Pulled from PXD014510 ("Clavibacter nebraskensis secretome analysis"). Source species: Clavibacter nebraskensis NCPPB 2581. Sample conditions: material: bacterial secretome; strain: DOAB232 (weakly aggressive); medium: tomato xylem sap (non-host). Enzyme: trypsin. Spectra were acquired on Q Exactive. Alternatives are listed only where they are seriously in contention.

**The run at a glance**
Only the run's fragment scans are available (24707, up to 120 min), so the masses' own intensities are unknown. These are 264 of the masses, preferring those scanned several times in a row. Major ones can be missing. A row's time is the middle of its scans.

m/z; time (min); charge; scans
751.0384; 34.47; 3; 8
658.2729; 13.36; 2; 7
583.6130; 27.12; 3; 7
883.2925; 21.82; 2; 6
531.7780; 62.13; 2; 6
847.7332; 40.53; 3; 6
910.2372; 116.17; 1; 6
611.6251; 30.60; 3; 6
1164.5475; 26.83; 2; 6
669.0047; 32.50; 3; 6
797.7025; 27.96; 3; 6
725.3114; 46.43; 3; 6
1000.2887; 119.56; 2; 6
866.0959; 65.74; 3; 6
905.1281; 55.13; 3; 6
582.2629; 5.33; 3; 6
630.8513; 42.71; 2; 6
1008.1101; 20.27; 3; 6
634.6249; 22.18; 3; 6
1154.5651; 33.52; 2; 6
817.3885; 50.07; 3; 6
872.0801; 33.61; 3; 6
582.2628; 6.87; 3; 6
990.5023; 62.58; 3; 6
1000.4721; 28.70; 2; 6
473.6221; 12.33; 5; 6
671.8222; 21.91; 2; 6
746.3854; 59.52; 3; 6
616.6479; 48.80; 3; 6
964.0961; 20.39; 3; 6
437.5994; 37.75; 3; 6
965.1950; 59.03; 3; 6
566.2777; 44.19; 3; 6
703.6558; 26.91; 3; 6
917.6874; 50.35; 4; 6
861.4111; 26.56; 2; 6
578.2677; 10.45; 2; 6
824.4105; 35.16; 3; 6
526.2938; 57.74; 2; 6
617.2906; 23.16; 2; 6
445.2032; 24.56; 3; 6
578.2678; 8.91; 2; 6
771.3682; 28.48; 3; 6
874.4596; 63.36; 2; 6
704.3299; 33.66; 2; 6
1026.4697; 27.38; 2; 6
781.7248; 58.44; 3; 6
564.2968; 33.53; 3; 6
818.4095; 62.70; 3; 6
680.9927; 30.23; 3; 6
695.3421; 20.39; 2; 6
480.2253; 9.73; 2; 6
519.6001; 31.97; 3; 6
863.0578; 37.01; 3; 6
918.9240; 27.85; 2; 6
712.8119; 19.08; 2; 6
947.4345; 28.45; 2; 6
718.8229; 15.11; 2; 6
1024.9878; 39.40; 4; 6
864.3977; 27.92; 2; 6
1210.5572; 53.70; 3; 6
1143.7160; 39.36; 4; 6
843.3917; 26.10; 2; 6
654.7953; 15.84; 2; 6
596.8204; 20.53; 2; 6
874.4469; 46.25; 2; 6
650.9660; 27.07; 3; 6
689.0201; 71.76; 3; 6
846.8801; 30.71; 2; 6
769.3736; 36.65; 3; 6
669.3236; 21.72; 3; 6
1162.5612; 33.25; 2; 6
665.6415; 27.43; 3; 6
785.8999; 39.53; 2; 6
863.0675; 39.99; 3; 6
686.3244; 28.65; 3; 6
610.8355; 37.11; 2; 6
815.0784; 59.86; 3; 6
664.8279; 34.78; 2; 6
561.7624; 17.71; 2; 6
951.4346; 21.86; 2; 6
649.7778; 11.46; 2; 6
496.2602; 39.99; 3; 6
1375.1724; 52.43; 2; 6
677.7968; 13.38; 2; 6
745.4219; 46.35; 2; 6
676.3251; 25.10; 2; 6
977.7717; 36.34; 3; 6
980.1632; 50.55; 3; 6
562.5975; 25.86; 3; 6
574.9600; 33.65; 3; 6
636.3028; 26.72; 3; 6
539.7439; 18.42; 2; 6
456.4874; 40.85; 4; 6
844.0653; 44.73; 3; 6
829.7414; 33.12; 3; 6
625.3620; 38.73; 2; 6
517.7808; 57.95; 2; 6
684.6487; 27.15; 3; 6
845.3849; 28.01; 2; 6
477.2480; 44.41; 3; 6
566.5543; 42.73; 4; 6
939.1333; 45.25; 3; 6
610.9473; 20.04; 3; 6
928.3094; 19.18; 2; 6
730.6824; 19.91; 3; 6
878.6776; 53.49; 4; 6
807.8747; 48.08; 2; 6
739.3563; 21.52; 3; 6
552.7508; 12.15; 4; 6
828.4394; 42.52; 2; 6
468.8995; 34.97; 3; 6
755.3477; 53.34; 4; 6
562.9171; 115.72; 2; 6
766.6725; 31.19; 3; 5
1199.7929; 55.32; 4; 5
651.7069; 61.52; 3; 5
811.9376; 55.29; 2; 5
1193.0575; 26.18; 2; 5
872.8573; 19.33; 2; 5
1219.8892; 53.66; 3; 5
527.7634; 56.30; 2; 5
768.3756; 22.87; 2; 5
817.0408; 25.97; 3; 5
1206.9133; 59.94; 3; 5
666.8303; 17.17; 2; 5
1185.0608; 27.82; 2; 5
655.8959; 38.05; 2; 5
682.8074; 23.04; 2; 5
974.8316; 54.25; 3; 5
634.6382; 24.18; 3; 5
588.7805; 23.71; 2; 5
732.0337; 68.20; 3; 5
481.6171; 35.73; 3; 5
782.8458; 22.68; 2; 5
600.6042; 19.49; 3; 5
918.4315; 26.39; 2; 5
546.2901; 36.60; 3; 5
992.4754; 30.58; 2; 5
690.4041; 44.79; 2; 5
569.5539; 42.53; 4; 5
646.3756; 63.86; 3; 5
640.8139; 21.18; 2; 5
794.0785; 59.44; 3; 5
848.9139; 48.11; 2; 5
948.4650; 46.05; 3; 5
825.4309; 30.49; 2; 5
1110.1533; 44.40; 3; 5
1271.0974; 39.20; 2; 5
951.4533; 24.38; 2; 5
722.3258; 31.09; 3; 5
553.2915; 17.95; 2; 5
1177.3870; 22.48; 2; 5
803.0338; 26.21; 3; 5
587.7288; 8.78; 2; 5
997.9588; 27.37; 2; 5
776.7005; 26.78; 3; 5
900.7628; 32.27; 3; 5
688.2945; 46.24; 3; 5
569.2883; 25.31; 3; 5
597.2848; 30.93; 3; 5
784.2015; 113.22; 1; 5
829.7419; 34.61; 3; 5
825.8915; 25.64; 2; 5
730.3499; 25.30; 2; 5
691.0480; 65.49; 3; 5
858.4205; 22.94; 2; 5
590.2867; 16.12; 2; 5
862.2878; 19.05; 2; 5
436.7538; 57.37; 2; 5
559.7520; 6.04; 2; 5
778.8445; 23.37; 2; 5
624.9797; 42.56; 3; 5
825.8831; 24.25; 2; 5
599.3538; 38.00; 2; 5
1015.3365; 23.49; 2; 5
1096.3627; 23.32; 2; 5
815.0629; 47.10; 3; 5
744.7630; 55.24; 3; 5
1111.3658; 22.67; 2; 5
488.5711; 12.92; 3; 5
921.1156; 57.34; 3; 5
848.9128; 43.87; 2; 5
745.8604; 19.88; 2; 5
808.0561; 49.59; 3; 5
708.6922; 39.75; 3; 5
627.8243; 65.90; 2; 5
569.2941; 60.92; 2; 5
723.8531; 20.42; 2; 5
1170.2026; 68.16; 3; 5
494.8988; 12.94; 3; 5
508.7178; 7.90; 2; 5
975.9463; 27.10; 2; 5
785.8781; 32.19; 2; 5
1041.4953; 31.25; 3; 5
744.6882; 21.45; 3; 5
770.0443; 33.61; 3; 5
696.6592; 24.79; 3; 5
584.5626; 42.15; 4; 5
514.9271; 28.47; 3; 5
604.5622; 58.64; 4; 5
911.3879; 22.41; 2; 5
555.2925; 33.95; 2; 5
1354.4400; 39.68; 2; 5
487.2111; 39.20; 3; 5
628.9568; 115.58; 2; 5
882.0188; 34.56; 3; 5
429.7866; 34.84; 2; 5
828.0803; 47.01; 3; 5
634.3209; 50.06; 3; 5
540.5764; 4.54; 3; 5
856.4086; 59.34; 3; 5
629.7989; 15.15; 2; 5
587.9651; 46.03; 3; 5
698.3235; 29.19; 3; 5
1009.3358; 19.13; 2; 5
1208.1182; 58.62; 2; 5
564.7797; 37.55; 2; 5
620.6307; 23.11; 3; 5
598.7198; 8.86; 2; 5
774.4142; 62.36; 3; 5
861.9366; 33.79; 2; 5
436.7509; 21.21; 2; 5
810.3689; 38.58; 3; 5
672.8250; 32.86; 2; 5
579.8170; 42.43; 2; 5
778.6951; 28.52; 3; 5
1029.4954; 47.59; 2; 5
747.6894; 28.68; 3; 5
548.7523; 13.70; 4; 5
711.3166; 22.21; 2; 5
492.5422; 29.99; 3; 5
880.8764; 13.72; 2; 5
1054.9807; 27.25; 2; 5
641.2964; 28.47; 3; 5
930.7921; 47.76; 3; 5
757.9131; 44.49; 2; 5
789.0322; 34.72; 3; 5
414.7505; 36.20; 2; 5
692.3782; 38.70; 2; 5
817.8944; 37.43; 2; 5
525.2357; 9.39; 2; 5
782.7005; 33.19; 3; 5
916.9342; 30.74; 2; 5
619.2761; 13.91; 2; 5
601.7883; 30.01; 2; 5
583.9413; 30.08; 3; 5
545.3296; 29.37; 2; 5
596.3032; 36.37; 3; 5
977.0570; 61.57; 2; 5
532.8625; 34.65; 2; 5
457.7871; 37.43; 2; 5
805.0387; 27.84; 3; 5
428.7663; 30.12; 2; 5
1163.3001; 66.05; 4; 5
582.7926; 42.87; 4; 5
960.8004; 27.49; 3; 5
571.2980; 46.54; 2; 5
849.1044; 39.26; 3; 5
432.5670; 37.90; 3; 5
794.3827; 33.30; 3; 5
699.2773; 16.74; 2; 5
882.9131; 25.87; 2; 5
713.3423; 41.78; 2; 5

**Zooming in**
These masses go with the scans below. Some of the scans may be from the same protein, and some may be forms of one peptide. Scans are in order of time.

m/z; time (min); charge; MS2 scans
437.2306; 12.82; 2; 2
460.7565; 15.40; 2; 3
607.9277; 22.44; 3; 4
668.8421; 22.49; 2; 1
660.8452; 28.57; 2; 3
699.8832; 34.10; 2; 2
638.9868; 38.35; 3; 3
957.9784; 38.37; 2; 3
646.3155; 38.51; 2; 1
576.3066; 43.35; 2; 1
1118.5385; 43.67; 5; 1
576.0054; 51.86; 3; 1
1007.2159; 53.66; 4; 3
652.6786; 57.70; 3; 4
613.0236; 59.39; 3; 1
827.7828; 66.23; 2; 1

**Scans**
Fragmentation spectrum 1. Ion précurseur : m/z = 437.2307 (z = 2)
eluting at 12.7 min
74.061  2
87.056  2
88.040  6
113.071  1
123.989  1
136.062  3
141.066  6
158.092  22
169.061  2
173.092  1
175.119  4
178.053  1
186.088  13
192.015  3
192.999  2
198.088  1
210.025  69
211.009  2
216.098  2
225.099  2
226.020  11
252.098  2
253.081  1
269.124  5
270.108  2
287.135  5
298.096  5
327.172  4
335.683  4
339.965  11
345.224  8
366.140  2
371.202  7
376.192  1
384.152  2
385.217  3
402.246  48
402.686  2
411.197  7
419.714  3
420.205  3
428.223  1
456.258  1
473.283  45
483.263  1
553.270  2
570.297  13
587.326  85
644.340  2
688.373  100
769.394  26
Top candidate: NATNAGGLR
Confidence: 0.99
Also possible: nothing close
From: Hypothetical secreted protein (CMN_00874, A0AAI9EJT8)
Peak labels: T immonium = 74.061 | a1 = 87.056 | a2 = 158.092 | b2-NH3 = 169.061 | int AT = 173.092 | y1 = 175.119 | b2 = 186.088 | int TN-H2O = 198.088 | int TN = 216.098 | b3-H2O = 269.124 | b3-NH3 = 270.108 | b3 = 287.135 | y7-H2O++ = 335.683 | y3 = 345.224 | y8-H2O++ = 371.202 | b4-NH3 = 384.152 | y4-NH3 = 385.217 | y4 = 402.246 | p-H2O++ = 428.223 | y5-NH3 = 456.258 | y5 = 473.283 | y6-NH3 = 570.297 | y6 = 587.326 | y7 = 688.373

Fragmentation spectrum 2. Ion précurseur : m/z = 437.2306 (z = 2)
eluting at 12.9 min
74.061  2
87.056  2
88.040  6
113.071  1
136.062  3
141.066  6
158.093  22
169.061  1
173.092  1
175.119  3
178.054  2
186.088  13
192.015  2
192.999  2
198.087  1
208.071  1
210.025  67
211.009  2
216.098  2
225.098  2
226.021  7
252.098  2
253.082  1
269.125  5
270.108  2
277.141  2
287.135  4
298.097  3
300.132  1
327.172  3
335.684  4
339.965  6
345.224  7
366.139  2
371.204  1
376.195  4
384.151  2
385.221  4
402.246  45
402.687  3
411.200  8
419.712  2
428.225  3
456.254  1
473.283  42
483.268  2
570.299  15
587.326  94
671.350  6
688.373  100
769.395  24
Same precursor as scan 1 and at about the same time. Recurring here: that scan's b2, b3, y1, y3, y4, y5, y6 and y7.
Top candidate: NATNAGGLR
Confidence: 0.99
Also possible: nothing close
From: Hypothetical secreted protein (CMN_00874, A0AAI9EJT8)
Peak labels: T immonium = 74.061 | a1 = 87.056 | a2 = 158.093 | b2-NH3 = 169.061 | int AT = 173.092 | y1 = 175.119 | b2 = 186.088 | int TN-H2O = 198.087 | int TN = 216.098 | b3-H2O = 269.125 | b3-NH3 = 270.108 | b3 = 287.135 | int NAGG = 300.132 | y7-H2O++ = 335.684 | y3 = 345.224 | y8-H2O++ = 371.204 | b4-NH3 = 384.151 | y4-NH3 = 385.221 | y4 = 402.246 | p-H2O++ = 428.225 | y5-NH3 = 456.254 | y5 = 473.283 | y6-NH3 = 570.299 | y6 = 587.326 | y7-NH3 = 671.350 | y7 = 688.373

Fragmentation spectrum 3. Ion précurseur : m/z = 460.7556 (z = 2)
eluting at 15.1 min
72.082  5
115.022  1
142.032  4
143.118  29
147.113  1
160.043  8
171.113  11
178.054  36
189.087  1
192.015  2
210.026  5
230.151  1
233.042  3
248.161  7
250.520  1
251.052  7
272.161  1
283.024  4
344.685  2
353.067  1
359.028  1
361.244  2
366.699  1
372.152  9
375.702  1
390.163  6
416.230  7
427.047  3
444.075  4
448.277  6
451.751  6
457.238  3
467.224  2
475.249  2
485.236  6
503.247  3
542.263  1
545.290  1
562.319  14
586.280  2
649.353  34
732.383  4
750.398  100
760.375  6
Top candidate: AVTSNSITK
Confidence: 0.99
Also possible: nothing close
From: Hypothetical secreted protein (CMN_00874, A0AAI9EJT8)
Peak labels: V immonium = 72.082 | a2 = 143.118 | y1 = 147.113 | b2 = 171.113 | int TS = 189.087 | y2-H2O = 230.151 | y2 = 248.161 | b3 = 272.161 | y3 = 361.244 | y7-H2O++ = 366.699 | y7++ = 375.702 | int TSNS = 390.163 | y8-H2O++ = 416.230 | y4 = 448.277 | p-H2O++ = 451.751 | b6-H2O = 542.263 | y5-NH3 = 545.290 | y5 = 562.319 | y6 = 649.353 | y7-H2O = 732.383 | y7 = 750.398

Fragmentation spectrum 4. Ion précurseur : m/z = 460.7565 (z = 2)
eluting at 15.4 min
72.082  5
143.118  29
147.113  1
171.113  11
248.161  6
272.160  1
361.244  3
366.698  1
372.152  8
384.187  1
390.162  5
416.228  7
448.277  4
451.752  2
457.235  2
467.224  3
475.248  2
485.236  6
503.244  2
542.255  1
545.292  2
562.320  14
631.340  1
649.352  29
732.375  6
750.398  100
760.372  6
Same precursor as scan 3 and at about the same time. Shared peaks include that scan's b3, y1, y2, y3, y4, y5, y6 and y7.
Top candidate: AVTSNSITK
Confidence: 0.99
Also possible: nothing close
From: Hypothetical secreted protein (CMN_00874, A0AAI9EJT8)
Peak labels: V immonium = 72.082 | a2 = 143.118 | y1 = 147.113 | b2 = 171.113 | y2 = 248.161 | b3 = 272.160 | y3 = 361.244 | y7-H2O++ = 366.698 | int TSNS = 390.162 | y8-H2O++ = 416.228 | y4 = 448.277 | p-H2O++ = 451.752 | b6-H2O = 542.255 | y5-NH3 = 545.292 | y5 = 562.320 | y6-H2O = 631.340 | y6 = 649.352 | y7 = 750.398

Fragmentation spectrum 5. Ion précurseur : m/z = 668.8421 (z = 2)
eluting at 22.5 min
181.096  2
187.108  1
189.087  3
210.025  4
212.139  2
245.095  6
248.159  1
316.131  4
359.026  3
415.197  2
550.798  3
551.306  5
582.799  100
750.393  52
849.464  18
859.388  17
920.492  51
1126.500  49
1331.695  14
Top candidate: TAPM(+15.99)AVTSNSITK
Confidence: 0.90
Also possible: nothing close
From: Hypothetical secreted protein (CMN_00874, A0AAI9EJT8)
Peak labels: int TS = 189.087 | int PM(+15.99) = 245.095 | y2 = 248.159 | int APM(+15.99) = 316.131 | int PM(+15.99)AV = 415.197 | y11-CH4SO++ = 550.798 | y11++ = 582.799 | y7 = 750.393 | y8 = 849.464 | y9 = 920.492

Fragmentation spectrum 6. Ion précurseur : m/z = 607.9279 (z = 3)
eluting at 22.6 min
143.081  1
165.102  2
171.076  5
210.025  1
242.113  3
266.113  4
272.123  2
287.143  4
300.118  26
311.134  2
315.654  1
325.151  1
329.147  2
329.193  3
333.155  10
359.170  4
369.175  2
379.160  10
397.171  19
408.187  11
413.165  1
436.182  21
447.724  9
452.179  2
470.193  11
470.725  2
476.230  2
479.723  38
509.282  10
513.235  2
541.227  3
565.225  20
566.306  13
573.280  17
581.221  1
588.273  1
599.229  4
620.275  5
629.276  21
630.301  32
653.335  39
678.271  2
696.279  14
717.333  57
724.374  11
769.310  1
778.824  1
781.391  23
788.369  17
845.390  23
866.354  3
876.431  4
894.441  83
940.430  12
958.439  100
Top candidate: unidentified

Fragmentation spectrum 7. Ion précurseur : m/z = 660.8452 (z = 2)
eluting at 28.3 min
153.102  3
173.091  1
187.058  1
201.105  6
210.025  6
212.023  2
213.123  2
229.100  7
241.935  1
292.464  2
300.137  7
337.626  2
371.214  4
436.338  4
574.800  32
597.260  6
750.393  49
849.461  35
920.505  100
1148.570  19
Compared with scan 5, the neutral mass is about 15.99 Da lighter. Recurring here: that scan's y7, y8 and y9. Shifted by that mass, divided by the ion's charge: that scan's y11++ to 574.800.
Top candidate: TAPMAVTSNSITK
Confidence: 0.90
Also possible: nothing close
From: Hypothetical secreted protein (CMN_00874, A0AAI9EJT8)
Peak labels: b2 = 173.091 | int PM-CO = 201.105 | int PM = 229.100 | int APM = 300.137 | y11++ = 574.800 | y7 = 750.393 | y8 = 849.461 | y9 = 920.505

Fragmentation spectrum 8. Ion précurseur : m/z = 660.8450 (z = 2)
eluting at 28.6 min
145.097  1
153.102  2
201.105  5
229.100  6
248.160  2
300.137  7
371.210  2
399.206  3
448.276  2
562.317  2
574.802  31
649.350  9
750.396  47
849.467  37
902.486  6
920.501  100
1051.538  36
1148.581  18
The same precursor as scan 7 and at about the same time. The peaks in common include that scan's y7, y8, y9 and y11++.
Top candidate: TAPMAVTSNSITK
Confidence: 0.99
Also possible: nothing close
From: Hypothetical secreted protein (CMN_00874, A0AAI9EJT8)
Peak labels: a2 = 145.097 | int PM-CO = 201.105 | int PM = 229.100 | y2 = 248.160 | int APM = 300.137 | int PMAV = 399.206 | y4 = 448.276 | y5 = 562.317 | y11++ = 574.802 | y6 = 649.350 | y7 = 750.396 | y8 = 849.467 | y9-H2O = 902.486 | y9 = 920.501 | y10 = 1051.538

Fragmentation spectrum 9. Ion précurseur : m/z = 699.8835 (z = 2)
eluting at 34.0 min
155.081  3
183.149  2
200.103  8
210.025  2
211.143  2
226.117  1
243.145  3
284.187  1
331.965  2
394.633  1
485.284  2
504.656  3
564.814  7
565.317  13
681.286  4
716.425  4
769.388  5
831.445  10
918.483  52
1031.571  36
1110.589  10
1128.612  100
Top candidate: AGAAPLSDTVAAQVK
Confidence: 0.90
Also possible: nothing close
From: Phosphate-binding protein (pstS, A0AAI8ZK21)
Peak labels: int PL-CO = 183.149 | b3 = 200.103 | int PL = 211.143 | y11++ = 564.814 | y7 = 716.425 | y8 = 831.445 | y9 = 918.483 | y10 = 1031.571 | y11-H2O = 1110.589 | y11 = 1128.612

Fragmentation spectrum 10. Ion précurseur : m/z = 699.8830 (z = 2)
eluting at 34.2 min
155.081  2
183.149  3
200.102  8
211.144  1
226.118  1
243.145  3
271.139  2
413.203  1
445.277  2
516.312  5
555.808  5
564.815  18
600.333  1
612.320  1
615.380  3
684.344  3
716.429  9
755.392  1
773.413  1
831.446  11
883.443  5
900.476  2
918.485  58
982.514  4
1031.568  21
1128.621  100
The same precursor as scan 9 and at about the same time. The peaks in common include that scan's b3, y7, y8, y9, y10, y11 and y11++.
Top candidate: AGAAPLSDTVAAQVK
Confidence: 0.99
Also possible: nothing close
From: Phosphate-binding protein (pstS, A0AAI8ZK21)
Peak labels: int PL-CO = 183.149 | b3 = 200.102 | int PL = 211.144 | a4 = 243.145 | b4 = 271.139 | int PLSD = 413.203 | y4 = 445.277 | y5 = 516.312 | y11-H2O++ = 555.808 | y11++ = 564.815 | y12++ = 600.333 | y6 = 615.380 | y7 = 716.429 | y8 = 831.446 | b10 = 883.443 | y9-H2O = 900.476 | y9 = 918.485 | y10 = 1031.568 | y11 = 1128.621

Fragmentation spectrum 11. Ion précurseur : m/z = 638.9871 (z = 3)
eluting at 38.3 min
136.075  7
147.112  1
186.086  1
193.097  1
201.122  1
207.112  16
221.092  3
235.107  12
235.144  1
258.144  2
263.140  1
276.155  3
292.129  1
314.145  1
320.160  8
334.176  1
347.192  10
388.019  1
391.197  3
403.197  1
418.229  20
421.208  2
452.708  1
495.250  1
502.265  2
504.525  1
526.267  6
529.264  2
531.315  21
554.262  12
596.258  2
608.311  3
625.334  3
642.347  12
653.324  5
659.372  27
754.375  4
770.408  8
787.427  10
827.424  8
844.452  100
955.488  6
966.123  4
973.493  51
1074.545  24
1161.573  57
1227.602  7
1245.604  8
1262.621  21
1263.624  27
Top candidate: AYVGYVTSTEGQQLAAEK
Confidence: 0.99
Also possible: nothing close
From: Phosphate-binding protein (pstS, A0AAI8ZK21)
Peak labels: Y immonium = 136.075 | y1 = 147.112 | int GQ = 186.086 | int GY-CO = 193.097 | int VT = 201.122 | a2 = 207.112 | int GY = 221.092 | b2 = 235.107 | int YV-CO = 235.144 | y2-H2O = 258.144 | int YV = 263.140 | y2 = 276.155 | int GQQ = 314.145 | int YVG = 320.160 | b3 = 334.176 | y3 = 347.192 | b4 = 391.197 | y4 = 418.229 | int GYVT = 421.208 | a5 = 526.267 | y10-NH3++ = 529.264 | y5 = 531.315 | b5 = 554.262 | a6 = 625.334 | y6-NH3 = 642.347 | b6 = 653.324 | y6 = 659.372 | b7 = 754.375 | y7-NH3 = 770.408 | y7 = 787.427 | y8-NH3 = 827.424 | y8 = 844.452 | y9-H2O = 955.488 | y9 = 973.493 | y10 = 1074.545 | y11 = 1161.573 | y12-NH3 = 1245.604 | y12 = 1262.621 | y12 isotope = 1263.624

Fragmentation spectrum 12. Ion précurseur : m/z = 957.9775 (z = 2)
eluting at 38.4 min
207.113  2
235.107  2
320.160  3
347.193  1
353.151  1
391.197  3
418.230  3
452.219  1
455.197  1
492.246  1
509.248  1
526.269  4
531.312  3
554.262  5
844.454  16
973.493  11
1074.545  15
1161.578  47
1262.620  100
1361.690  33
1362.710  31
The same neutral mass as scan 11, at another charge and at about the same time. Recurring here: scan 11's y3, y4, y5, y8, y9, y10, y11 and y12.
Top candidate: AYVGYVTSTEGQQLAAEK
Confidence: 0.99
Also possible: nothing close
From: Phosphate-binding protein (pstS, A0AAI8ZK21)
Peak labels: a2 = 207.113 | b2 = 235.107 | int YVG = 320.160 | y3 = 347.193 | b4 = 391.197 | y4 = 418.230 | a5 = 526.269 | y5 = 531.312 | b5 = 554.262 | y8 = 844.454 | y9 = 973.493 | y10 = 1074.545 | y11 = 1161.578 | y12 = 1262.620 | y13 = 1361.690

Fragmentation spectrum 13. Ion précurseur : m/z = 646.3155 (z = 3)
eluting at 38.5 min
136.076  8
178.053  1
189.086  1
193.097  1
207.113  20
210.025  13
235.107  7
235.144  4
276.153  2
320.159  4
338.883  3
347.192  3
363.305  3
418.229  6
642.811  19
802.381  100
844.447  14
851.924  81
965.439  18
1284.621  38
Top candidate: AYVGYVTSTEGQQLAAEK + a sodium ion in place of a proton (+21.982 Da) (site open)
Confidence: 0.40
Also possible: nothing close
From: Phosphate-binding protein (pstS, A0AAI8ZK21), if the peptide is right
Peak labels: Y immonium = 136.076 | int TS = 189.086 | a2 = 207.113 | b2 = 235.107 | y2 = 276.153 | int YVG = 320.159 | y3 = 347.192 | y4 = 418.229 | y12++ = 642.811 | y15++ = 802.381 | y8 = 844.447 | y16++ = 851.924 | y12 = 1284.621

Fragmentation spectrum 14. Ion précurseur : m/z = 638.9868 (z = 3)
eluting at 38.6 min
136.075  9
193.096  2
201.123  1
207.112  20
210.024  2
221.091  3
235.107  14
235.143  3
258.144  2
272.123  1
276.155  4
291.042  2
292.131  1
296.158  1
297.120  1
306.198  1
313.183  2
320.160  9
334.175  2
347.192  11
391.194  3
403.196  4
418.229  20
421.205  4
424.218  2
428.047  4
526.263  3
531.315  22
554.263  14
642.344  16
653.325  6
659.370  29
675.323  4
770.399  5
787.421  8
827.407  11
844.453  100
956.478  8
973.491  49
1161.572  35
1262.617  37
Same precursor as scan 11 and at about the same time. Shared peaks include scan 11's y4, y5, y6, y7, y8, y9, y11 and y12.
Top candidate: AYVGYVTSTEGQQLAAEK
Confidence: 0.99
Also possible: nothing close
From: Phosphate-binding protein (pstS, A0AAI8ZK21)
Peak labels: Y immonium = 136.075 | int GY-CO = 193.096 | int VT = 201.123 | a2 = 207.112 | int GY = 221.091 | b2 = 235.107 | y2-H2O = 258.144 | int AAE = 272.123 | y2 = 276.155 | int QLA = 313.183 | int YVG = 320.160 | b3 = 334.175 | y3 = 347.192 | b4 = 391.194 | y4 = 418.229 | int GYVT = 421.205 | a5 = 526.263 | y5 = 531.315 | b5 = 554.263 | y6-NH3 = 642.344 | b6 = 653.325 | y6 = 659.370 | y7-NH3 = 770.399 | y7 = 787.421 | y8 = 844.453 | y9 = 973.491 | y11 = 1161.572 | y12 = 1262.617

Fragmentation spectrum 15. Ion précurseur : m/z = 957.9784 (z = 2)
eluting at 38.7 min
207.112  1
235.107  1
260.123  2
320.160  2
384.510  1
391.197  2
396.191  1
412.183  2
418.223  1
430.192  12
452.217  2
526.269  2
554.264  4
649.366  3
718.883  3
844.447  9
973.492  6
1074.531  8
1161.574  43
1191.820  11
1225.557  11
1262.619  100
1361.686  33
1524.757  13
The same precursor as scan 12 and at about the same time. Shared peaks include scan 12's b5, y4, y8, y9, y10, y11, y12 and y13.
Top candidate: AYVGYVTSTEGQQLAAEK
Confidence: 0.99
Also possible: nothing close
From: Phosphate-binding protein (pstS, A0AAI8ZK21)
Peak labels: a2 = 207.112 | b2 = 235.107 | int YVG = 320.160 | b4 = 391.197 | y4 = 418.223 | b5 = 554.264 | y8 = 844.447 | y9 = 973.492 | y10 = 1074.531 | y11 = 1161.574 | y12 = 1262.619 | y13 = 1361.686 | y14 = 1524.757

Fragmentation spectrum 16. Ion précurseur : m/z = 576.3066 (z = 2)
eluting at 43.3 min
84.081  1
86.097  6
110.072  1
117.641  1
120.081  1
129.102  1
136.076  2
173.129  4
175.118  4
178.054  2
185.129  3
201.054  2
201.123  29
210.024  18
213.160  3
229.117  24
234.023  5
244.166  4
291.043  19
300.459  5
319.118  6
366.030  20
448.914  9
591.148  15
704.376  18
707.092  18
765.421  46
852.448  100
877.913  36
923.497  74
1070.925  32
Top candidate: DLASGATFLTR
Confidence: 0.75
Also possible: nothing close
From: Large ribosomal subunit protein bL31B (rpmE, A0AAI9EKK5), if the peptide is right
Peak labels: L/I immonium = 86.097 | F immonium = 120.081 | y1 = 175.118 | int LA = 185.129 | a2 = 201.123 | b2 = 229.117 | y7 = 765.421 | y8 = 852.448 | y9 = 923.497

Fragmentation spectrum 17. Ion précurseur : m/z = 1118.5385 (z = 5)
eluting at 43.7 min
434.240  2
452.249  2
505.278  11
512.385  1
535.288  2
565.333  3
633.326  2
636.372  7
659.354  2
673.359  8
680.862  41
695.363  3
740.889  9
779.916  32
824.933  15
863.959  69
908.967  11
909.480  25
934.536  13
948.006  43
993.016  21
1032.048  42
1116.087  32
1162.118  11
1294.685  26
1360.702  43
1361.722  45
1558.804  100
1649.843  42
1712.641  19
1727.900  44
Top candidate: unknown

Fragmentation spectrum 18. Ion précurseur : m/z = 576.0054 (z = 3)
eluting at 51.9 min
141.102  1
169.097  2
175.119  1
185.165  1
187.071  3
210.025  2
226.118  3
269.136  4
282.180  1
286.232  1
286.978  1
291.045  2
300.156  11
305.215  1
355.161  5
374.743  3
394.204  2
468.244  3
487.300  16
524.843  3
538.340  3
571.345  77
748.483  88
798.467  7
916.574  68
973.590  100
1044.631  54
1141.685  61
Top candidate: DALVSVPAGPAPLLHLR
Confidence: 0.99
Also possible: nothing close
From: Conserved secreted protein (CMN_00995, A0AAI9EIL0)
Peak labels: int PA-CO = 141.102 | int PA = 169.097 | y1 = 175.119 | b2 = 187.071 | int PAG = 226.118 | int APL = 282.180 | b3 = 300.156 | y6++ = 374.743 | b5-H2O = 468.244 | y9++ = 487.300 | y11++ = 571.345 | y6 = 748.483 | y8 = 916.574 | y9 = 973.590 | y10 = 1044.631 | y11 = 1141.685

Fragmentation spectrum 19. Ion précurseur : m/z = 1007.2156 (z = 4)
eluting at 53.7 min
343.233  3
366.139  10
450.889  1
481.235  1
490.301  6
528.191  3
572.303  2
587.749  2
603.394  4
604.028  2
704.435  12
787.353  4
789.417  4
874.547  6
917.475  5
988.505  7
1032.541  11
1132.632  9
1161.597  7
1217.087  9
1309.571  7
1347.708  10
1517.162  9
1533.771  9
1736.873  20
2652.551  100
Top candidate: no reliable match

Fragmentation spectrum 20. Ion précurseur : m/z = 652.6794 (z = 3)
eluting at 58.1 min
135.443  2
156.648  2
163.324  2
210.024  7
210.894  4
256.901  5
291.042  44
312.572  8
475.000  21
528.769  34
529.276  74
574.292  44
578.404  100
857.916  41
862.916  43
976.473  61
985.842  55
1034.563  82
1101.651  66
Top candidate: not identified

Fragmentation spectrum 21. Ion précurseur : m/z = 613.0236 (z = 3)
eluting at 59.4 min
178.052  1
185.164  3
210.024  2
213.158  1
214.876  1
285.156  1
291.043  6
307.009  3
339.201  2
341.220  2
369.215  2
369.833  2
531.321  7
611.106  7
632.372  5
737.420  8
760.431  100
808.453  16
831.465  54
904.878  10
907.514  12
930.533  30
Top candidate: VLADAPVAAVVAGATSAVVR
Confidence: 0.90
Also possible: nothing close
From: ABC transporter, ATP-binding protein (CMN_01244, A0AAI9EIV4)
Peak labels: a2 = 185.164 | b2 = 213.158 | int APVA = 339.201 | int VAAV = 341.220 | y5 = 531.321 | y6 = 632.372 | b8 = 737.420 | y8 = 760.431 | b9 = 808.453 | y9 = 831.465 | b10 = 907.514 | y10 = 930.533

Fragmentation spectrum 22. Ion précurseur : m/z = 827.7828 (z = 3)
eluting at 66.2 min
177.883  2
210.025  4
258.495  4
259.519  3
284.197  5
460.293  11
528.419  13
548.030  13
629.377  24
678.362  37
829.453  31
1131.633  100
Top candidate: GLLAGGVDWIGPAAAPATALTMTGLR via the M+1 peak
Confidence: 0.60
Also possible: nothing close
From: Conserved secreted protein (CMN_00995, A0AAI9EIL0), if the peptide is right
Peak labels: b3 = 284.197 | y6 = 678.362 | y11 = 1131.633

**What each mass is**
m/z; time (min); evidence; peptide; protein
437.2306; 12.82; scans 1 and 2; NATNAGGLR; Hypothetical secreted protein (A0AAI9EJT8)
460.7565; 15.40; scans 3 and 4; AVTSNSITK; Hypothetical secreted protein (A0AAI9EJT8)
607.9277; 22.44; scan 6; unassigned; -
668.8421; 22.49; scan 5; TAPM(+15.99)AVTSNSITK; Hypothetical secreted protein (A0AAI9EJT8)
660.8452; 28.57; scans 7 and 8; TAPMAVTSNSITK; Hypothetical secreted protein (A0AAI9EJT8)
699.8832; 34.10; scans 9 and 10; AGAAPLSDTVAAQVK; pstS
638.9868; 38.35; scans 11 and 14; AYVGYVTSTEGQQLAAEK; pstS
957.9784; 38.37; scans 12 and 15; AYVGYVTSTEGQQLAAEK; pstS
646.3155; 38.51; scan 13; AYVGYVTSTEGQQLAAEK plus a sodium ion in place of a proton (+21.982 Da), site not determined (only a guess); pstS, if the peptide is right
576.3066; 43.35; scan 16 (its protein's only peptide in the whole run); DLASGATFLTR (uncertain); rpmE, if the peptide is right (rests on one peptide)
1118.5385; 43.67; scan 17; unassigned; -
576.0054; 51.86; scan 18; DALVSVPAGPAPLLHLR; Conserved secreted protein (A0AAI9EIL0)
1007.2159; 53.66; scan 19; unassigned; -
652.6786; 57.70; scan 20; unassigned; -
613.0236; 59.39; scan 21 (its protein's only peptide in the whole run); VLADAPVAAVVAGATSAVVR; ABC transporter, ATP-binding protein (A0AAI9EIV4) (rests on one peptide)
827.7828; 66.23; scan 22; GLLAGGVDWIGPAAAPATALTMTGLR via the M+1 peak (uncertain); Conserved secreted protein (A0AAI9EIL0), if the peptide is right

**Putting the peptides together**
- Scans 1, 2, 3, 4, 5, 7 and 8: 3 peptides of Hypothetical secreted protein (CMN_00874, A0AAI9EJT8). These scans cover residues 81-102 of its 194 residues.
- Scans 9, 10, 11, 12, 14 and 15: 2 peptides of Phosphate-binding protein (pstS, A0AAI8ZK21). These scans cover residues 326-358 of its 365 residues. Scan 13 may belong here too.